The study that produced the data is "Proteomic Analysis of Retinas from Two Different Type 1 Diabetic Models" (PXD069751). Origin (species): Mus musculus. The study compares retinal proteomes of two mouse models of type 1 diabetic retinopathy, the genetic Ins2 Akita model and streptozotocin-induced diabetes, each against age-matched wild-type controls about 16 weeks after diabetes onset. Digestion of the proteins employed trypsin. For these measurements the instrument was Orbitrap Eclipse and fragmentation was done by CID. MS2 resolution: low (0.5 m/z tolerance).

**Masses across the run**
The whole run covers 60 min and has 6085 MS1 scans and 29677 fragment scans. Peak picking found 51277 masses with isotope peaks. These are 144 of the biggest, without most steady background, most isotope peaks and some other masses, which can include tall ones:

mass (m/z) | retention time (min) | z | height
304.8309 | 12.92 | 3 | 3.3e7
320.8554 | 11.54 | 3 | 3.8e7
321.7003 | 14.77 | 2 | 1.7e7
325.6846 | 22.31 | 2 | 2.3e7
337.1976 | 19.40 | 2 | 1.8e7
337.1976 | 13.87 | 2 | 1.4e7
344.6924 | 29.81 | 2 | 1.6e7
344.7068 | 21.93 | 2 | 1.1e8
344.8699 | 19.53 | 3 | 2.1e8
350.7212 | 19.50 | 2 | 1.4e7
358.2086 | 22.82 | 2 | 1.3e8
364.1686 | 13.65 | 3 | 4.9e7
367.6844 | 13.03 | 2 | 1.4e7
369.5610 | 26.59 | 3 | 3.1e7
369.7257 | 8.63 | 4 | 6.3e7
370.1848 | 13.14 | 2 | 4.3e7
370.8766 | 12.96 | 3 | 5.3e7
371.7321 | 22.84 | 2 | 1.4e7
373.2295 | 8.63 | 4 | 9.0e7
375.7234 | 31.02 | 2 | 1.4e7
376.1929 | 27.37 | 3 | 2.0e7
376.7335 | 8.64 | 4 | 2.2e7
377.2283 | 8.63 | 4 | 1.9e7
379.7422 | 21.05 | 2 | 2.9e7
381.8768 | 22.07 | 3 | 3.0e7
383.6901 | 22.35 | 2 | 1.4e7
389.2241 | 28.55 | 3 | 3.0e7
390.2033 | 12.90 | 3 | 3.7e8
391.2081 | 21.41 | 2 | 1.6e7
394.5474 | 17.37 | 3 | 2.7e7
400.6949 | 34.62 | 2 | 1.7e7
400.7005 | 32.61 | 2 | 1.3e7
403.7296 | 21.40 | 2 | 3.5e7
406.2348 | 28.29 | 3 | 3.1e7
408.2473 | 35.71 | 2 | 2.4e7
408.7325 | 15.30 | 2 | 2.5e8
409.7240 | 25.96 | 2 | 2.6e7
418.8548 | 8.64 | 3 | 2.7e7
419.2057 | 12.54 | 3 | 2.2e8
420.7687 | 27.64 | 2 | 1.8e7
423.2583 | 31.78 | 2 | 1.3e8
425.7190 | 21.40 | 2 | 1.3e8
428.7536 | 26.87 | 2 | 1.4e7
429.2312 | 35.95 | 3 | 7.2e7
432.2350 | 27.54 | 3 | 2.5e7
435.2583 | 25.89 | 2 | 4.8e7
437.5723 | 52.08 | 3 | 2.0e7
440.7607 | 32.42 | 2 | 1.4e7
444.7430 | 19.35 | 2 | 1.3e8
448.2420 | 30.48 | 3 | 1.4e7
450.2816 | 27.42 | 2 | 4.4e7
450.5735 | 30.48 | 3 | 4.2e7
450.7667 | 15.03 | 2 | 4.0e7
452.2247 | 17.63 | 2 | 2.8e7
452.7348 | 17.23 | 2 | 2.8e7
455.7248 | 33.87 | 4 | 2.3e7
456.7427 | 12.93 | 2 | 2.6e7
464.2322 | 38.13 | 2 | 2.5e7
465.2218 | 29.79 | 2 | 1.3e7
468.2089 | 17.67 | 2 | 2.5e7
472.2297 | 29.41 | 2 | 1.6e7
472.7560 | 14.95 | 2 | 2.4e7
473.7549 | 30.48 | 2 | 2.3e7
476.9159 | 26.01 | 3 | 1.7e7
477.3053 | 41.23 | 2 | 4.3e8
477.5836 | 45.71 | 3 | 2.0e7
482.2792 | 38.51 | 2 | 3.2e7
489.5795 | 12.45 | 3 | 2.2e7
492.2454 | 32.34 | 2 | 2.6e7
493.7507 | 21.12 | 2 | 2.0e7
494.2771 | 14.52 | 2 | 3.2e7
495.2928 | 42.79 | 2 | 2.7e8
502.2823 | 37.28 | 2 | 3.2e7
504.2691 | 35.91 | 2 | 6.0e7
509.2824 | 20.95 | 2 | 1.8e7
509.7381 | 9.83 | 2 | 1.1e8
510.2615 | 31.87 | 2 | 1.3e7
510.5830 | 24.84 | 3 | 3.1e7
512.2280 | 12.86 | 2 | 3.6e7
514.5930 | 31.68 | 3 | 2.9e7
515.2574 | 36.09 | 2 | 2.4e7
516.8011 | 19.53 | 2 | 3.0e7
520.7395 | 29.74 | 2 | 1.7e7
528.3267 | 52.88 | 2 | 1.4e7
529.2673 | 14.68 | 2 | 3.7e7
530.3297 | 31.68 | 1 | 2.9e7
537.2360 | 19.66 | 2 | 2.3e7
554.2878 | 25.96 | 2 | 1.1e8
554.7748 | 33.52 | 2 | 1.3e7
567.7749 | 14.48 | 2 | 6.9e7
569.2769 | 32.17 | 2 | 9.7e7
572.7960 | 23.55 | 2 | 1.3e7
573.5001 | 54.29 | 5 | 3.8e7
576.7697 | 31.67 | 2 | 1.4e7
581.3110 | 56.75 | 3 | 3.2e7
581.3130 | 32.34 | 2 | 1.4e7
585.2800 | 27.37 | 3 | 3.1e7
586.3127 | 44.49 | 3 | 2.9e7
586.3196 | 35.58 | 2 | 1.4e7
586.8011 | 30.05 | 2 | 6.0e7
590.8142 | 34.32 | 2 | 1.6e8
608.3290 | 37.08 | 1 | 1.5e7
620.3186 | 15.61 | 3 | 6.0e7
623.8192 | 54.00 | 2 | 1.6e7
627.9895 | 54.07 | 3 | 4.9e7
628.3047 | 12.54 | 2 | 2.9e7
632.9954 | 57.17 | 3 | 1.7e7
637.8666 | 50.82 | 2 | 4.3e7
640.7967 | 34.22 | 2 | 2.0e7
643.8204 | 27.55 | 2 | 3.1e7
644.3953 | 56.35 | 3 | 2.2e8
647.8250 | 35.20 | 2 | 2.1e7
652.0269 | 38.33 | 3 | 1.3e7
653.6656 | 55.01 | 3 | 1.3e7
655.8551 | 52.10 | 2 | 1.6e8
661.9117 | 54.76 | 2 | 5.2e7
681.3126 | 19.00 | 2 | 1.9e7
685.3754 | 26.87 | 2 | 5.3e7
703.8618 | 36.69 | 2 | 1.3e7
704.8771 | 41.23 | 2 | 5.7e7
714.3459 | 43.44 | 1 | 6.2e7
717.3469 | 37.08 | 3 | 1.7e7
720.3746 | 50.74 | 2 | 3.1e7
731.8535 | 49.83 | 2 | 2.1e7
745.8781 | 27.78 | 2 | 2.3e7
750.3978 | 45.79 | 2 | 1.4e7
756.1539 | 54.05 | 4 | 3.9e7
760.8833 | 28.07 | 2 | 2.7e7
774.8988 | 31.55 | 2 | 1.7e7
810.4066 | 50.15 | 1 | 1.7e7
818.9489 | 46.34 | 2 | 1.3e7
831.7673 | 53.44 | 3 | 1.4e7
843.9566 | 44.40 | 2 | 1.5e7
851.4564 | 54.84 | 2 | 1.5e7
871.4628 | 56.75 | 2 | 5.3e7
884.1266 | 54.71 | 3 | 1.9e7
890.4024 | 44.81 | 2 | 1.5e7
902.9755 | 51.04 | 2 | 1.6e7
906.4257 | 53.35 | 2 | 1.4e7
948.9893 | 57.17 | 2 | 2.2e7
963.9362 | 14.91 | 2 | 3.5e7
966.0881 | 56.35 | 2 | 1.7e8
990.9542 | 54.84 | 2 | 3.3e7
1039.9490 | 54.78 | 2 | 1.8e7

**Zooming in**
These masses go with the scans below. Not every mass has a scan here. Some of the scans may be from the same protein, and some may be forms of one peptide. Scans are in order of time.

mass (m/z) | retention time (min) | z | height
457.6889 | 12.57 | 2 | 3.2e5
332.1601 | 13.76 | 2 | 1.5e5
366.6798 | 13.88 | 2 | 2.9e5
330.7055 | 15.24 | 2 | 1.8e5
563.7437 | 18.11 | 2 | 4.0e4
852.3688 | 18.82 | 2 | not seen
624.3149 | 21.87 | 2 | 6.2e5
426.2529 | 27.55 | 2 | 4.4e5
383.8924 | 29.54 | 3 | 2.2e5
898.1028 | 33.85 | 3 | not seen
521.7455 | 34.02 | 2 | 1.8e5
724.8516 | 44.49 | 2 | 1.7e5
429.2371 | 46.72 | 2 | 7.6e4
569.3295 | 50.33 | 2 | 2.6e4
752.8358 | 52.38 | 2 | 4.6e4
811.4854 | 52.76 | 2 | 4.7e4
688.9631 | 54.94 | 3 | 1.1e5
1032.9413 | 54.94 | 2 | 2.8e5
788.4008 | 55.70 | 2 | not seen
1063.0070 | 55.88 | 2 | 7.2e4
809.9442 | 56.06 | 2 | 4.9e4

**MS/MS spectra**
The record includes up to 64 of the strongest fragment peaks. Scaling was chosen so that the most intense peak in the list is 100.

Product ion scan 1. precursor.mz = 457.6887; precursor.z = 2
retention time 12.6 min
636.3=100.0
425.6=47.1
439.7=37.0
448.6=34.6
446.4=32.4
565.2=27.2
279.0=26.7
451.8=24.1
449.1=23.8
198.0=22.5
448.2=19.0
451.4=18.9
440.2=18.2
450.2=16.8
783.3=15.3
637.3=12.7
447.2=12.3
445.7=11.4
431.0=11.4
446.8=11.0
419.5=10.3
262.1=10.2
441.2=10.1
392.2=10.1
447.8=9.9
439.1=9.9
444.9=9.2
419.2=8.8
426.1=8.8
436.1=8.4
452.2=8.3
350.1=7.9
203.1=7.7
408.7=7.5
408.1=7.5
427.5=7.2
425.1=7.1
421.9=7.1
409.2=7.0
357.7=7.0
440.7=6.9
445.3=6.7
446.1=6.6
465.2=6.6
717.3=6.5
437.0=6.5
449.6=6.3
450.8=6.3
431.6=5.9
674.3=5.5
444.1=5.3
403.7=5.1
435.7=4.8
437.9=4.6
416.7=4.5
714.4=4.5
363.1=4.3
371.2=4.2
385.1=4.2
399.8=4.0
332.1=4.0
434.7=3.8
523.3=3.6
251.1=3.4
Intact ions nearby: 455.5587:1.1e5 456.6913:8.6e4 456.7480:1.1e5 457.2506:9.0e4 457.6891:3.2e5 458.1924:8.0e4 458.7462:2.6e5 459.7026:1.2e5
Fragment assignments: 262.1 y2, 363.1 y3, 450.2 y4, 565.2 y5, 636.3 y6, 783.3 y7, 392.2 y7(2+), 279.0 b2, 350.1 b3, 465.2 b4, 332.1 b3-H2O, 251.1 a2, 448.6 precursor-H2O(2+), 637.3 y6 13C
Suggested sequence: MM(ox)ADSTSR
ID confidence: 85%
Other possibilities: M(ox)MADSTSR, probability 10%
These differ only in where the modification sits.
Protein: V-type proton ATPase catalytic subunit A (Atp6v1a, P50516)

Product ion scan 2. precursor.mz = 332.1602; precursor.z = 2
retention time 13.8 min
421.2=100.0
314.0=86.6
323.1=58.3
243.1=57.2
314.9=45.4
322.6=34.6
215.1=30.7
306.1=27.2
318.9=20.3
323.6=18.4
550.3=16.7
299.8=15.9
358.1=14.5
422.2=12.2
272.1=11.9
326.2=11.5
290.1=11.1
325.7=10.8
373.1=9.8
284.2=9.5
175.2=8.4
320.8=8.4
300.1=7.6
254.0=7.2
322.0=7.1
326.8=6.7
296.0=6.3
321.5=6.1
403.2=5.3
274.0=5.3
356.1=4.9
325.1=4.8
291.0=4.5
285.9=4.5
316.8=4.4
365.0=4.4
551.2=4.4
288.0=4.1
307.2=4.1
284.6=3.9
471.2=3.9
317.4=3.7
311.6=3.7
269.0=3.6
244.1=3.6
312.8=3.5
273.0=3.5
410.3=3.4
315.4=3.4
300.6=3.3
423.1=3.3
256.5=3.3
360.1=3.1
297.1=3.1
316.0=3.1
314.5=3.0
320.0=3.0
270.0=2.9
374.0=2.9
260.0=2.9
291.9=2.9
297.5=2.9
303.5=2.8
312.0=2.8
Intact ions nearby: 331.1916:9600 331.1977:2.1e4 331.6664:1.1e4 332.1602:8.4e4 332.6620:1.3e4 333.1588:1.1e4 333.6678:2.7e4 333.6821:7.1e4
Fragment assignments: 358.1 y4, 306.1 b3, 403.2 b4, 243.1 y3-H2O, 288.0 b3-H2O, 323.1 precursor-H2O(2+)
Suggested sequence: MSSPGGK
ID confidence: 65%
Protein: Ras association (RalGDS/AF-6) and pleckstrin homology domains 1 (Raph1, F2Z3U3), if the peptide is right

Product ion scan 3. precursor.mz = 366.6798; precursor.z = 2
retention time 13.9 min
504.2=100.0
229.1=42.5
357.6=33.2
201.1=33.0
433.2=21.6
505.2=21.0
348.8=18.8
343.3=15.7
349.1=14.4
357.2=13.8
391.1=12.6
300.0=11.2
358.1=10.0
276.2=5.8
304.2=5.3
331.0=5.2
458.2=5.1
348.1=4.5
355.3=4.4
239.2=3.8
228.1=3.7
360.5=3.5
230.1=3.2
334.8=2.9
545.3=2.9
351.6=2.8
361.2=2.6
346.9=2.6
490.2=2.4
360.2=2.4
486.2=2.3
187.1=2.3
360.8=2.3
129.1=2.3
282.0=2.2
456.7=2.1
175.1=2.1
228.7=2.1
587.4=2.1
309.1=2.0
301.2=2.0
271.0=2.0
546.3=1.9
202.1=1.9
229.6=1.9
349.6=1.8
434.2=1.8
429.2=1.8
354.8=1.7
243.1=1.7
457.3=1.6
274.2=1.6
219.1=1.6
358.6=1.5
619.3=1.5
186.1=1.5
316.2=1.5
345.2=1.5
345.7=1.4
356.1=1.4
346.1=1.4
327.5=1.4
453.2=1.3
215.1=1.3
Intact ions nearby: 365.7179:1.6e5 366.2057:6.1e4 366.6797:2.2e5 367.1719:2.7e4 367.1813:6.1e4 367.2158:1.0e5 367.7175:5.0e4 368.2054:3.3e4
Fragment assignments: 276.2 y2, 504.2 y5, 229.1 b2, 343.3 b3, 129.1 y1-H2O, 486.2 y5-H2O, 201.1 a2, 357.6 precursor-H2O(2+), 505.2 y5 13C
Suggested sequence: VENGGEK
ID confidence: 35%
Protein: Microtubule-associated serine/threonine-protein kinase 4 (Mast4, Q811L6), if the peptide is right

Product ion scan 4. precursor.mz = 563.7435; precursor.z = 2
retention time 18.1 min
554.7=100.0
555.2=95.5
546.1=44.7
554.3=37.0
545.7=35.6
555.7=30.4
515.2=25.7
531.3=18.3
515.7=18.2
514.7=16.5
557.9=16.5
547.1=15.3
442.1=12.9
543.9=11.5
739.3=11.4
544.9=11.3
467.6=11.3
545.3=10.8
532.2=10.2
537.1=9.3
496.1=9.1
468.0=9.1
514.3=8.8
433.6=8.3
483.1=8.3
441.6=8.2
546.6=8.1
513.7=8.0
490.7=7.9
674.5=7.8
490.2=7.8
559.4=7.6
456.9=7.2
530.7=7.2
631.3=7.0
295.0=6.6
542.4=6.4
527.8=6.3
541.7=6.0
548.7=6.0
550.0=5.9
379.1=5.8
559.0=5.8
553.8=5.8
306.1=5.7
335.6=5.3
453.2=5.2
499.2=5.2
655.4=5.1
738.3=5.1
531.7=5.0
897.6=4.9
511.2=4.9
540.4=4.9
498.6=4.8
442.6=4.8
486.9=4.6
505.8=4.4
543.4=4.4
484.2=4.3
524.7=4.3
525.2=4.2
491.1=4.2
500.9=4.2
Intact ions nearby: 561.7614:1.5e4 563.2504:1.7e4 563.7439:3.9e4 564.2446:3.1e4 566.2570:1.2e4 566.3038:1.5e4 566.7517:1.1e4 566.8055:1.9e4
Fragment assignments: 631.3 b6-NH3, 554.7 precursor-H2O(2+), 555.2 precursor-NH3(2+)
Suggested sequence: EGSRSMMGDR with an M+1 precursor
ID confidence: 30%
Protein: Scaffold attachment factor B1 (Safb, D3YXK2), if the peptide is right

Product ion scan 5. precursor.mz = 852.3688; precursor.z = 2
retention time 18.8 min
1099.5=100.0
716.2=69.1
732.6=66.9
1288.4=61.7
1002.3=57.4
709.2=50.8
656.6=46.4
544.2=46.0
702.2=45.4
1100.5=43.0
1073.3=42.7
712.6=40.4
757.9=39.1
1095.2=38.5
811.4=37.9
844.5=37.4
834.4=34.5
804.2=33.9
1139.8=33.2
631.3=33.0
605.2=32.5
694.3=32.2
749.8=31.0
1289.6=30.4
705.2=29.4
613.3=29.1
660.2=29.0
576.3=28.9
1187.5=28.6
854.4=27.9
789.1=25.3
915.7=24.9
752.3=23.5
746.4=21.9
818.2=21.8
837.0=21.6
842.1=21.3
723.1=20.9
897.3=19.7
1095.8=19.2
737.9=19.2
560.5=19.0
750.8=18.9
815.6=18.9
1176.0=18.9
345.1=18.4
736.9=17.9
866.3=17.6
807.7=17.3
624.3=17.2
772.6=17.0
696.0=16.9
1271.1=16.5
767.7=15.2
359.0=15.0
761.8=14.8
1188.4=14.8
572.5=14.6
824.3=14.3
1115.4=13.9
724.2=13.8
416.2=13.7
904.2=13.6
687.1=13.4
Fragment assignments: 416.2 y4, 544.2 y6, 631.3 y7, 844.5 y10, 1099.5 y13, 752.3 y16(2+), 605.2 b5, 1073.3 b11, 1288.4 b14, 613.3 y7-H2O, 702.2 b6 or y8, 1002.3 b10 or y12, 1100.5 y13 13C, 1289.6 b14 13C
Suggested sequence: AEDEC(cam)PSAAAASGAPGSR
ID confidence: 99%
Protein: PRKC apoptosis WT1 regulator protein (Pawr, Q925B0)

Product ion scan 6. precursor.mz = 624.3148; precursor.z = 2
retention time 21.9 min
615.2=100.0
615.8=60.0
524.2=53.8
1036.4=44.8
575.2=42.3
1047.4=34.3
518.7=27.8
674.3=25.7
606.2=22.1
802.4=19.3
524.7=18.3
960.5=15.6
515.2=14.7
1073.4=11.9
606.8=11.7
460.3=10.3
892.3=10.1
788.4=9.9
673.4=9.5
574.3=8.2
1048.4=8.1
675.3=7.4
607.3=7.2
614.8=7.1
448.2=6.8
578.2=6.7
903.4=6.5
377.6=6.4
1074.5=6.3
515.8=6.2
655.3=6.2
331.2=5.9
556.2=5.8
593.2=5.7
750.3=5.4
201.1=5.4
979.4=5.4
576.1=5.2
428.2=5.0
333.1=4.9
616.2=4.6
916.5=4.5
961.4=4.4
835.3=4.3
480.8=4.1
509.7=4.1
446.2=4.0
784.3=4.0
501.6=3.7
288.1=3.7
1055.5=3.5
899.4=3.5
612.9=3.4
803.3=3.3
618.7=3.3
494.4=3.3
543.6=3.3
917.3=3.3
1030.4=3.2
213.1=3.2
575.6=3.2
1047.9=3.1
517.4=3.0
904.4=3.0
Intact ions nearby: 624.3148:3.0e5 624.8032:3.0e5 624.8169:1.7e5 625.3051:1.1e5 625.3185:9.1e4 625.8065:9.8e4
Fragment assignments: 574.3 y5, 673.4 y6, 331.2 b3, 575.2 b5, 674.3 b6, 1073.4 b10, 899.4 y8-H2O, 784.3 b7-H2O, 1055.5 b10-H2O, 802.4 b7 or y7, 615.2 precursor-H2O(2+), 675.3 b6 13C, 1074.5 b10 13C
Suggested sequence: DSQDEVKSLAR
ID confidence: 98%
Protein: Microtubule-associated serine/threonine-protein kinase 4 (Mast4, Q811L6)

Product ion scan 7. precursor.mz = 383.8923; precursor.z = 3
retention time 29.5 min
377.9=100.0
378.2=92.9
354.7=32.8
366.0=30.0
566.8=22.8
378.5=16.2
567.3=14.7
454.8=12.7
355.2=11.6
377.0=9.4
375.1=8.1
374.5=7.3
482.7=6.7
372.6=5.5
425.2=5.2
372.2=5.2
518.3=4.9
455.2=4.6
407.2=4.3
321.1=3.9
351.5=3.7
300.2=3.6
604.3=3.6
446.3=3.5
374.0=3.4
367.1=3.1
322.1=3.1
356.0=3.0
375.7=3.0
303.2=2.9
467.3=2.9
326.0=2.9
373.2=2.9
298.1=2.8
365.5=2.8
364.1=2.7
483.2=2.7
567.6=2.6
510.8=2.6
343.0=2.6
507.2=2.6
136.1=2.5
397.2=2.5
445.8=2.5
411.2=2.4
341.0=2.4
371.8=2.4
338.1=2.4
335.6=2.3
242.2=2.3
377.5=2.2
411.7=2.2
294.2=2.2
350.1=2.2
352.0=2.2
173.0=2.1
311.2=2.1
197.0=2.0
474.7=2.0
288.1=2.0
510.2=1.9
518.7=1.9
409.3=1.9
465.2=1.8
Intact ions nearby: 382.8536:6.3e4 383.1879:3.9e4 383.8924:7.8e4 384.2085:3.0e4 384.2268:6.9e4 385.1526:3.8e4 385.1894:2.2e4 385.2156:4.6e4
Fragment assignments: 294.2 y2, 407.2 y3, 355.2 b3-H2O, 377.9 precursor-H2O(3+), 356.0 b3-H2O 13C
Suggested sequence: TRDGLSLLFK
ID confidence: 40%
Protein: Dopamine beta-hydroxylase (Dbh, Q64237), if the peptide is right

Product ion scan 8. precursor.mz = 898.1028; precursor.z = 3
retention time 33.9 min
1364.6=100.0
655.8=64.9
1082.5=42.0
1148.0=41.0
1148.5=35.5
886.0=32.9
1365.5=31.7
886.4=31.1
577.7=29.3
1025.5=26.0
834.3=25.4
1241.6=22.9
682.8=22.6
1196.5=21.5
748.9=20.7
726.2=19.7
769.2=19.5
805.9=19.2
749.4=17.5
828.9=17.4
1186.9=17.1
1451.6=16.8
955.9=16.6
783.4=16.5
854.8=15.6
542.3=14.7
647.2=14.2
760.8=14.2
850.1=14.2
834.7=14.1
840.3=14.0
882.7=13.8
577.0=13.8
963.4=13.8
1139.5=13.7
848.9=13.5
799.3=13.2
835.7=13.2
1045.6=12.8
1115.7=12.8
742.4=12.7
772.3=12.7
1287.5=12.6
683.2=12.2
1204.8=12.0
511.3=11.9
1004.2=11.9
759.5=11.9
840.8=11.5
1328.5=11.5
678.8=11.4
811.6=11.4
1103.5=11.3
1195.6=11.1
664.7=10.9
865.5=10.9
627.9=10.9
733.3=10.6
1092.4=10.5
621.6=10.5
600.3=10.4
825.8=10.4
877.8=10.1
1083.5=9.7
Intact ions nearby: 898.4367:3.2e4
Fragment assignments: 511.3 y4, 1025.5 y9, 1082.5 y10, 1139.5 y11, 1196.5 y12, 1364.6 y14, 682.8 y14(2+), 1451.6 y15, 726.2 y15(2+), 955.9 y21(2+), 783.4 b9, 1241.6 b15, 621.6 b15(2+), 664.7 b16(2+), 748.9 b18(2+), 834.3 b21(2+), 1148.0 b27(2+), 1204.8 b28(2+), 655.8 b16-H2O(2+), 1195.6 b28-H2O(2+), 542.3 b13(2+) or a6, 805.9 b20(2+) or y17(2+), 1365.5 y14 13C
Suggested sequence: RPAASSAAAASAAASSPAGGGGEAQELLEH
ID confidence: 99%
Protein: Transcription intermediary factor 1-beta (Trim28, Q62318)

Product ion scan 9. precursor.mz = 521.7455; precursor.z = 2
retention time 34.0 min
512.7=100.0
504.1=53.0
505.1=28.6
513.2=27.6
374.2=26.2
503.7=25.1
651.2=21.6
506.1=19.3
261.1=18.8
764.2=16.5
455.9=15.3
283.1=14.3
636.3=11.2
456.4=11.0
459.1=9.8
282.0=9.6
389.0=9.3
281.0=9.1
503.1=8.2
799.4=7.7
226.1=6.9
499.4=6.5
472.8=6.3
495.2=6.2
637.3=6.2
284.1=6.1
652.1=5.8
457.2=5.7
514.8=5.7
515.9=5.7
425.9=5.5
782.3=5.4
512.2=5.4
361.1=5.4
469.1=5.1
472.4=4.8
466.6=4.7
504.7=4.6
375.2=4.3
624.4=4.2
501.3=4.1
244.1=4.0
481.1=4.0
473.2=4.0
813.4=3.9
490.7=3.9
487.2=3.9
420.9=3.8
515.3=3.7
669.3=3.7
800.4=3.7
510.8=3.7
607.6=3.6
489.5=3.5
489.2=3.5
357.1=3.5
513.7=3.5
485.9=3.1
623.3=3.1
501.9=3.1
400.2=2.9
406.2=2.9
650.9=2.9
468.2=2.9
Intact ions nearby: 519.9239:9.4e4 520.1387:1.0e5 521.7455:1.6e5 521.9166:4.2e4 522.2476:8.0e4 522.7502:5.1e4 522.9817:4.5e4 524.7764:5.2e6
Fragment assignments: 261.1 y2, 374.2 y3, 636.3 y5, 799.4 y6, 669.3 b5, 226.1 b2-H2O, 389.0 b3-H2O, 504.1 b4-H2O, 651.2 b5-H2O, 764.2 b6-H2O, 512.7 precursor-H2O(2+), 375.2 y3 13C, 637.3 y5 13C, 800.4 y6 13C
Suggested sequence: ENYDFLNK
ID confidence: 99%
Protein: Regulator of G-protein signaling 9 (Rgs9, O54828)

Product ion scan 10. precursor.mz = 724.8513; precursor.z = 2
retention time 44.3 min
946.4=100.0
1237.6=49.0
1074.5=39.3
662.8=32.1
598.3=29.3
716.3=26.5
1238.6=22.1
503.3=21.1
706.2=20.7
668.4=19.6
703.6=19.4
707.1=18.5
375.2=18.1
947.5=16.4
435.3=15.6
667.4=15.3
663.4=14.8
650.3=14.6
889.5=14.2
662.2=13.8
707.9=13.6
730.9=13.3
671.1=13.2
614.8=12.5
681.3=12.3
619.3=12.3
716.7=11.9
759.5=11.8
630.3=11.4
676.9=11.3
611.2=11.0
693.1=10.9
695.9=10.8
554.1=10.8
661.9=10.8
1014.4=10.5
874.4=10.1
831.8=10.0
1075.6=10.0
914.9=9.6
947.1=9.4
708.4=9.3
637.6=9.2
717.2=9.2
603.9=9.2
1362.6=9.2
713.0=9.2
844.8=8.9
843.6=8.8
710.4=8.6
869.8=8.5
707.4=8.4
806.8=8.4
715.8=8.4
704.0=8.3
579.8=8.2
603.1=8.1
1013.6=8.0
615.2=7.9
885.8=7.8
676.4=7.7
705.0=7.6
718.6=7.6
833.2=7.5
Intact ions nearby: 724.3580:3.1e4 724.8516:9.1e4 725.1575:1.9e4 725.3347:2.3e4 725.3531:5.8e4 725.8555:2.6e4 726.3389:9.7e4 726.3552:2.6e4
Fragment assignments: 435.3 y3, 598.3 y4, 889.5 y6, 946.4 y7, 1074.5 y8, 1237.6 y9, 619.3 y9(2+), 676.4 y10(2+), 375.2 b3, 503.3 b4, 1014.4 b8, 833.2 b7-H2O, 715.8 precursor-H2O(2+), 1075.6 y8 13C, 1238.6 y9 13C
Suggested sequence: PNYQGYQYFLR
ID confidence: 99%
Protein: Gamma-crystallin A (Cryga, P04345)

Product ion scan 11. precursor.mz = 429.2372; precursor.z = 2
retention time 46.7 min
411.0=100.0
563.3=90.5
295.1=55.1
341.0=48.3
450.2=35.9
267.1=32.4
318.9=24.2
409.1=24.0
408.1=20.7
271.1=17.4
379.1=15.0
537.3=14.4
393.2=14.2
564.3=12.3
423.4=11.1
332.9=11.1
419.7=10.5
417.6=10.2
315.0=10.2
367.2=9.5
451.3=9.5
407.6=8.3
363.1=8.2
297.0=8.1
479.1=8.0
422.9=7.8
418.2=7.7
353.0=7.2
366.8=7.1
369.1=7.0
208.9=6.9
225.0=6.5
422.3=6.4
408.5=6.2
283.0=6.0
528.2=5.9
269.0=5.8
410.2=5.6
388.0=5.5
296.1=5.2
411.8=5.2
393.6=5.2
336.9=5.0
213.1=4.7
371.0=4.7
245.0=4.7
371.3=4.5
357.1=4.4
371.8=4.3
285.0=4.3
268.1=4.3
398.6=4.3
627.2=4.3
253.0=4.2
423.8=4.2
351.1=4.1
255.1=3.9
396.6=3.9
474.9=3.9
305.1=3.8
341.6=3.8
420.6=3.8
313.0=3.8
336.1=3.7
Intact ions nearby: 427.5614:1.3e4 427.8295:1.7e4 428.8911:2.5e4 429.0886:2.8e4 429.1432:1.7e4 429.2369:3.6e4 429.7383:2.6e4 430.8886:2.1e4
Fragment assignments: 379.1 y3, 450.2 y4, 563.3 y5, 295.1 b2, 408.1 b3, 479.1 b4, 305.1 y2-NH3, 267.1 a2, 451.3 y4 13C, 564.3 y5 13C
Suggested sequence: FFIAGFR
ID confidence: 85%
Protein: MAGUK p55 subfamily member 4 (Mpp4, Q6P7F1)

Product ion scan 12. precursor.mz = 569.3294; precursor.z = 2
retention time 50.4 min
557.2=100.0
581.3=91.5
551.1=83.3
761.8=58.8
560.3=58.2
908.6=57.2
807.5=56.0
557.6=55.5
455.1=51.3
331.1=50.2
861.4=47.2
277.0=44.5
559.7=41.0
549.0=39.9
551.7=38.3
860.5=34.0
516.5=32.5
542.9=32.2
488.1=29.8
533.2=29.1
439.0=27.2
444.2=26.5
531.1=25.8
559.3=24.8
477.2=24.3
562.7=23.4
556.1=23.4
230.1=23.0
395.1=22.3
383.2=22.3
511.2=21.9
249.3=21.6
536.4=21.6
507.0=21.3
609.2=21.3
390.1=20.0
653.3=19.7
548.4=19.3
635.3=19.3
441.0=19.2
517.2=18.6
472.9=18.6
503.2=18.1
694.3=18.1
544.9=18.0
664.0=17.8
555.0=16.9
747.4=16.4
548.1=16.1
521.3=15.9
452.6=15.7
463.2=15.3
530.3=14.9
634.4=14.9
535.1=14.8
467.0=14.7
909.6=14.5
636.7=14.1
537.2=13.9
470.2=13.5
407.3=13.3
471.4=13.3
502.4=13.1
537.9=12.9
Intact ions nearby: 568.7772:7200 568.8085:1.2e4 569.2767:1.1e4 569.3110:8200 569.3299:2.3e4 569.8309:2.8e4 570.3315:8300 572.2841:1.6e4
Fragment assignments: 230.1 y2, 331.1 y3, 444.2 y4, 557.2 y5, 395.1 b4, 581.3 b6, 694.3 b7, 807.5 b8, 908.6 b9, 560.3 precursor-H2O(2+), 909.6 b9 13C
Suggested sequence: VVPVADIITPN
ID confidence: 99%
Protein: Pyridoxal kinase (Pdxk, Q8K183)

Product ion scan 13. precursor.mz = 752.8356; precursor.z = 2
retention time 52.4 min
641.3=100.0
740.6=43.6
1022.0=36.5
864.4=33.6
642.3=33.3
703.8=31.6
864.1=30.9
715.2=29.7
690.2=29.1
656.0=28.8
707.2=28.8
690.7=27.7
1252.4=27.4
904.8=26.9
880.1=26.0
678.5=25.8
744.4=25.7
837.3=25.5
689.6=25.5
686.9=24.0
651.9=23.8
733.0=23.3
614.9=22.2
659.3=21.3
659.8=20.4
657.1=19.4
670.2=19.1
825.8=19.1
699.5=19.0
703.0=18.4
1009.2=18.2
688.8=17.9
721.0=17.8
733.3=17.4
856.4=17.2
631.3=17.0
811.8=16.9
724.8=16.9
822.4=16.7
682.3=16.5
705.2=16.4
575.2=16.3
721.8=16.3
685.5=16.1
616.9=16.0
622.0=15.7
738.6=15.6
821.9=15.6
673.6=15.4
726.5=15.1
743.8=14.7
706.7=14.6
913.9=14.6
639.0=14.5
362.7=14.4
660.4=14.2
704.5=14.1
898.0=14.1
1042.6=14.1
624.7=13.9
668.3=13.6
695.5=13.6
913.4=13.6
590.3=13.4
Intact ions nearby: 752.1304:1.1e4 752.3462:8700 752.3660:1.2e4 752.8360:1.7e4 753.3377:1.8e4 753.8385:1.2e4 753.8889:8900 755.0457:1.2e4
Fragment assignments: 641.3 y5, 856.4 y7, 1042.6 y8, 614.9 y9(2+), 864.4 b6, 1252.4 b9, 631.3 b4-H2O, 743.8 precursor-H2O(2+), 642.3 y5 13C
Suggested sequence: EFWWSQPYQPH
ID confidence: 98%
Protein: MAGUK p55 subfamily member 4 (Mpp4, Q6P7F1)

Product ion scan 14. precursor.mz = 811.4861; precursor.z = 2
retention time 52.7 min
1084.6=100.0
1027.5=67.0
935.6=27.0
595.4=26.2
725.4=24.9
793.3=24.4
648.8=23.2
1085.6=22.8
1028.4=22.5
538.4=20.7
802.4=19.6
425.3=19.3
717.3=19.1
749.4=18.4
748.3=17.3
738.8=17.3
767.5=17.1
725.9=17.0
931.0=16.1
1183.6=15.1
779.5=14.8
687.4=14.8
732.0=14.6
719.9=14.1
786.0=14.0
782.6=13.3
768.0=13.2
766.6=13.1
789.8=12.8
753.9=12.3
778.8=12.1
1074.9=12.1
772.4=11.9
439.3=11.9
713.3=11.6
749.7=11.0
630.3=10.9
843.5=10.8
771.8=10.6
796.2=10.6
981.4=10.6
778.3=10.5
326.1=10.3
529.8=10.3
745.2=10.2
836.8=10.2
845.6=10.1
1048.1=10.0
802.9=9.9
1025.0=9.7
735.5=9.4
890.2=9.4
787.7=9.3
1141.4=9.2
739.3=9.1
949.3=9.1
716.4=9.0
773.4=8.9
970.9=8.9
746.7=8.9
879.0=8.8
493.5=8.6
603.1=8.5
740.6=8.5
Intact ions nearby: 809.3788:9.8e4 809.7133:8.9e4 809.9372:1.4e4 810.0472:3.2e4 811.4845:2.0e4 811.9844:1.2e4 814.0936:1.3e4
Fragment assignments: 630.3 y5, 687.4 y6, 843.5 y8, 1027.5 y10, 1084.6 y11, 1183.6 y12, 648.8 y13(2+), 326.1 b3, 439.3 b4, 538.4 b5, 595.4 b6, 779.5 b8, 935.6 b10, 802.4 precursor-H2O(2+), 1028.4 y10 13C, 1085.6 y11 13C
Suggested sequence: LIVLVGPSGVGVNELR
ID confidence: 99%
Protein: MAGUK p55 subfamily member 4 (Mpp4, Q6P7F1)

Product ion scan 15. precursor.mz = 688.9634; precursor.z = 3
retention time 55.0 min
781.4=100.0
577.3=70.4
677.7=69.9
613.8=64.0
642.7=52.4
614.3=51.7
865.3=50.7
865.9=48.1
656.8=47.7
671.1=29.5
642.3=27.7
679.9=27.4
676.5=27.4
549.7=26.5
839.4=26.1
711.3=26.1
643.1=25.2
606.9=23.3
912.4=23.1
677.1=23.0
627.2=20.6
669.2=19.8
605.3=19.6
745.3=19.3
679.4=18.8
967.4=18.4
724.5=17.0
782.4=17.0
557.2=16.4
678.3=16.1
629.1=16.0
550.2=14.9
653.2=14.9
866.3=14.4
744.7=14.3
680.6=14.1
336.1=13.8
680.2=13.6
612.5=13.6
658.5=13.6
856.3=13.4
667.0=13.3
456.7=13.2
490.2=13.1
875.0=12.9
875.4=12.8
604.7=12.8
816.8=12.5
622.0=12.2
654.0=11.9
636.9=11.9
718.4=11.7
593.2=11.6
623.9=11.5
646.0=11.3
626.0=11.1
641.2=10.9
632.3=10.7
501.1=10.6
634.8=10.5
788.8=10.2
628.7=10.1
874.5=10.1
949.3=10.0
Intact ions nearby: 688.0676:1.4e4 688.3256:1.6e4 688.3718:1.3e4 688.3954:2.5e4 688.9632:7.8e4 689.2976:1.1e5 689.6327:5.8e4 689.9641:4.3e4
Fragment assignments: 577.3 y5, 724.5 y6, 781.4 y7, 912.4 y8, 456.7 y8(2+), 549.7 y9(2+), 613.8 y10(2+), 677.7 y11(2+), 816.8 y13(2+), 865.3 y14(2+), 336.1 b3, 711.3 b6, 839.4 b7, 967.4 b8, 642.7 b10(2+), 782.4 y7 13C
Suggested sequence: GDYPDYQQWMGFSDSIR
ID confidence: 99%
Protein: Gamma-crystallin A (Cryga, P04345)

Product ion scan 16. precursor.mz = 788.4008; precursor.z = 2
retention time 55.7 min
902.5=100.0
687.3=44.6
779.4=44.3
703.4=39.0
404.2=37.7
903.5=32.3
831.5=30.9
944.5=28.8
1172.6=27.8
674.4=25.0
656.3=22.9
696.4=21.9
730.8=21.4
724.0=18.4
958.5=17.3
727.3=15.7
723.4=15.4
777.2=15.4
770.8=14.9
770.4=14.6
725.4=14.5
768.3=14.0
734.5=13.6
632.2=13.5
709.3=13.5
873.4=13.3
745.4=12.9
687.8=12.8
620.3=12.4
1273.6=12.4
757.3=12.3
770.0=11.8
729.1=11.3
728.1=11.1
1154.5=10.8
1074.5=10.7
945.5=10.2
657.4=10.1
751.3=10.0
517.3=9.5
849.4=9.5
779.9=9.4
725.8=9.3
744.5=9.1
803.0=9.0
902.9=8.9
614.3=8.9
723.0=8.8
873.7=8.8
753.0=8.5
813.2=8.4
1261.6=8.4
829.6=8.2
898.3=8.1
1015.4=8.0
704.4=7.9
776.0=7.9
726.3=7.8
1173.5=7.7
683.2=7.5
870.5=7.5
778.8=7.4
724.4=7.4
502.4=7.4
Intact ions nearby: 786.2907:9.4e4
Fragment assignments: 404.2 y3, 517.3 y4, 703.4 y5, 831.5 y6, 944.5 y7, 687.3 y12(2+), 753.0 y13(2+), 632.2 b7, 745.4 b8, 873.4 b9, 1172.6 b11, 1273.6 b12, 614.3 b7-H2O, 727.3 b8-H2O, 779.4 precursor-H2O(2+), 704.4 y5 13C, 945.5 y7 13C, 1173.5 b11 13C
Suggested sequence: AMTGGDVLQWITQR
ID confidence: 99%
Protein: Regulator of G-protein signaling 9 (Rgs9, O54828)

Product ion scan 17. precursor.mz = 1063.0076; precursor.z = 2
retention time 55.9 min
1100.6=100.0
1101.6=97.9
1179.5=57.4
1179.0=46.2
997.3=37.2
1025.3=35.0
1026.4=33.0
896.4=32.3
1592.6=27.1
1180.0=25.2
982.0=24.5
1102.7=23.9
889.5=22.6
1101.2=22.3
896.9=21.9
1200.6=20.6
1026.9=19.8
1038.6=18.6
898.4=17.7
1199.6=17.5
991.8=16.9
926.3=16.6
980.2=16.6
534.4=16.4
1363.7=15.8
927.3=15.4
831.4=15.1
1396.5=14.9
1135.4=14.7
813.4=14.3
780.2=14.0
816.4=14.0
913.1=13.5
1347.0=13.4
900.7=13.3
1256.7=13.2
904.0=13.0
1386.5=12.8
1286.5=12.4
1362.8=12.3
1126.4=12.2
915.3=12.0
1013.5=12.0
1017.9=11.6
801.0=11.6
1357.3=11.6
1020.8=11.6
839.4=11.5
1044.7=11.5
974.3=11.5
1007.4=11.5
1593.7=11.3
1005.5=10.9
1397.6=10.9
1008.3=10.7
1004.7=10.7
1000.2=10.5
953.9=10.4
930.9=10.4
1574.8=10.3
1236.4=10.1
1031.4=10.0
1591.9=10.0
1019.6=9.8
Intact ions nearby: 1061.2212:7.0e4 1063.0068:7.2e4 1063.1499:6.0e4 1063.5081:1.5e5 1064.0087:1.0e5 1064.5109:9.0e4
Fragment assignments: 534.4 y4, 1100.6 y9, 1199.6 y10, 1362.8 y11, 926.3 b8, 1025.3 b9, 1007.4 b9-H2O, 898.4 a8
Suggested sequence: WN(deam)GEGSMYVPQDLLPVYR
ID confidence: 60%
Protein: Pyridoxal kinase (Pdxk, Q8K183), if the peptide is right

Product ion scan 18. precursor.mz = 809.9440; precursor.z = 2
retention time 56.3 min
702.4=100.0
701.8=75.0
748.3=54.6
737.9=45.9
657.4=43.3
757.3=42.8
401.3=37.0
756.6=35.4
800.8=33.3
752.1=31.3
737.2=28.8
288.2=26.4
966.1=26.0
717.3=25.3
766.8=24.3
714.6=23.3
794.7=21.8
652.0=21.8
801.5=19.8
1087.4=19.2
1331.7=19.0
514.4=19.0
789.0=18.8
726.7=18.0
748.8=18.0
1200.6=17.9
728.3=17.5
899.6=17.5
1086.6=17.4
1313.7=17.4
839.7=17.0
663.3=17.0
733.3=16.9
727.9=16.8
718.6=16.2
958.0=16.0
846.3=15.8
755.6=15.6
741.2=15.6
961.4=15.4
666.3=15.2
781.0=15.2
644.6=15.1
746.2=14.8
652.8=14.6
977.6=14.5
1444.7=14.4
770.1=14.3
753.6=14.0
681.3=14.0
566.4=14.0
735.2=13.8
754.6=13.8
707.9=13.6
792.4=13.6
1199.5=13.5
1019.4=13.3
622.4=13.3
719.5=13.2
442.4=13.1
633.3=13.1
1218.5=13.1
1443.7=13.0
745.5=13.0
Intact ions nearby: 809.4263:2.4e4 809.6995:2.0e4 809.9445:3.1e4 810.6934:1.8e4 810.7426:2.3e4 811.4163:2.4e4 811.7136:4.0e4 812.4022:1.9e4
Fragment assignments: 288.2 y2, 401.3 y3, 514.4 y4, 714.6 y6, 1086.6 y10, 1313.7 y12, 657.4 y12(2+), 707.9 y13(2+), 1218.5 b12, 1331.7 b13, 1444.7 b14, 1087.4 b11-H2O, 1200.6 y11 or b12-H2O, 800.8 precursor-H2O(2+)
Suggested sequence: GFTLNDAAN(deam)SLLIIR
ID confidence: 60%
Other possibilities: GFTLN(deam)DAANSLLIIR, probability 25%
These differ only in where the modification sits.
Protein: Leucine-rich PPR motif-containing protein, mitochondrial (Lrpprc, Q6PB66)

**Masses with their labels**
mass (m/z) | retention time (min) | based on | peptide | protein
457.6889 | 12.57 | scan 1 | MM(ox)ADSTSR (site uncertain) | Atp6v1a
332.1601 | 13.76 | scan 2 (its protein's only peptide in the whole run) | MSSPGGK (uncertain) | Raph1, if the peptide is right (rests on one peptide)
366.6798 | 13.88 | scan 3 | VENGGEK (only a guess) | Mast4, if the peptide is right
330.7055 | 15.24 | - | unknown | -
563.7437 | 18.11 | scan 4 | EGSRSMMGDR with an M+1 precursor (only a guess) | Safb, if the peptide is right
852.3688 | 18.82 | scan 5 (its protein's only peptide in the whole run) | AEDEC(cam)PSAAAASGAPGSR | Pawr (rests on one peptide)
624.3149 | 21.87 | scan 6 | DSQDEVKSLAR | Mast4
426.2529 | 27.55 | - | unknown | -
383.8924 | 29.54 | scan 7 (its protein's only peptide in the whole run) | TRDGLSLLFK (only a guess) | Dbh, if the peptide is right (rests on one peptide)
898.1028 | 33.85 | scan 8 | RPAASSAAAASAAASSPAGGGGEAQELLEH | Trim28
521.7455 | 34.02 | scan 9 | ENYDFLNK | Rgs9
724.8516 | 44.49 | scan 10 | PNYQGYQYFLR | Cryga
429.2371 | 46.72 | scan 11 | FFIAGFR | Mpp4
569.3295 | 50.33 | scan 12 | VVPVADIITPN | Pdxk
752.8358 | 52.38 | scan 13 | EFWWSQPYQPH | Mpp4
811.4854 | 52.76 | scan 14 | LIVLVGPSGVGVNELR | Mpp4
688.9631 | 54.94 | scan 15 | GDYPDYQQWMGFSDSIR | Cryga
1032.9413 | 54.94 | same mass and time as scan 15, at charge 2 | GDYPDYQQWMGFSDSIR | Cryga
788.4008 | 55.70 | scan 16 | AMTGGDVLQWITQR | Rgs9
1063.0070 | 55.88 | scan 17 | WN(deam)GEGSMYVPQDLLPVYR (uncertain) | Pdxk, if the peptide is right
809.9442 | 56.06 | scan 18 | GFTLNDAAN(deam)SLLIIR (site uncertain) | Lrpprc

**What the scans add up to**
- Scans 9 and 16: 2 peptides of Regulator of G-protein signaling 9 (Rgs9, O54828). These scans cover residues 49-62 and 142-149 of its 675 residues.
- Scans 10 and 15: 2 peptides of Gamma-crystallin A (Cryga, P04345). These scans cover residues 49-59 and 61-77 of its 174 residues.
- Scans 11, 13 and 14: 3 peptides of MAGUK p55 subfamily member 4 (Mpp4, Q6P7F1). These scans cover residues 313-323, 373-379 and 428-443 of its 635 residues.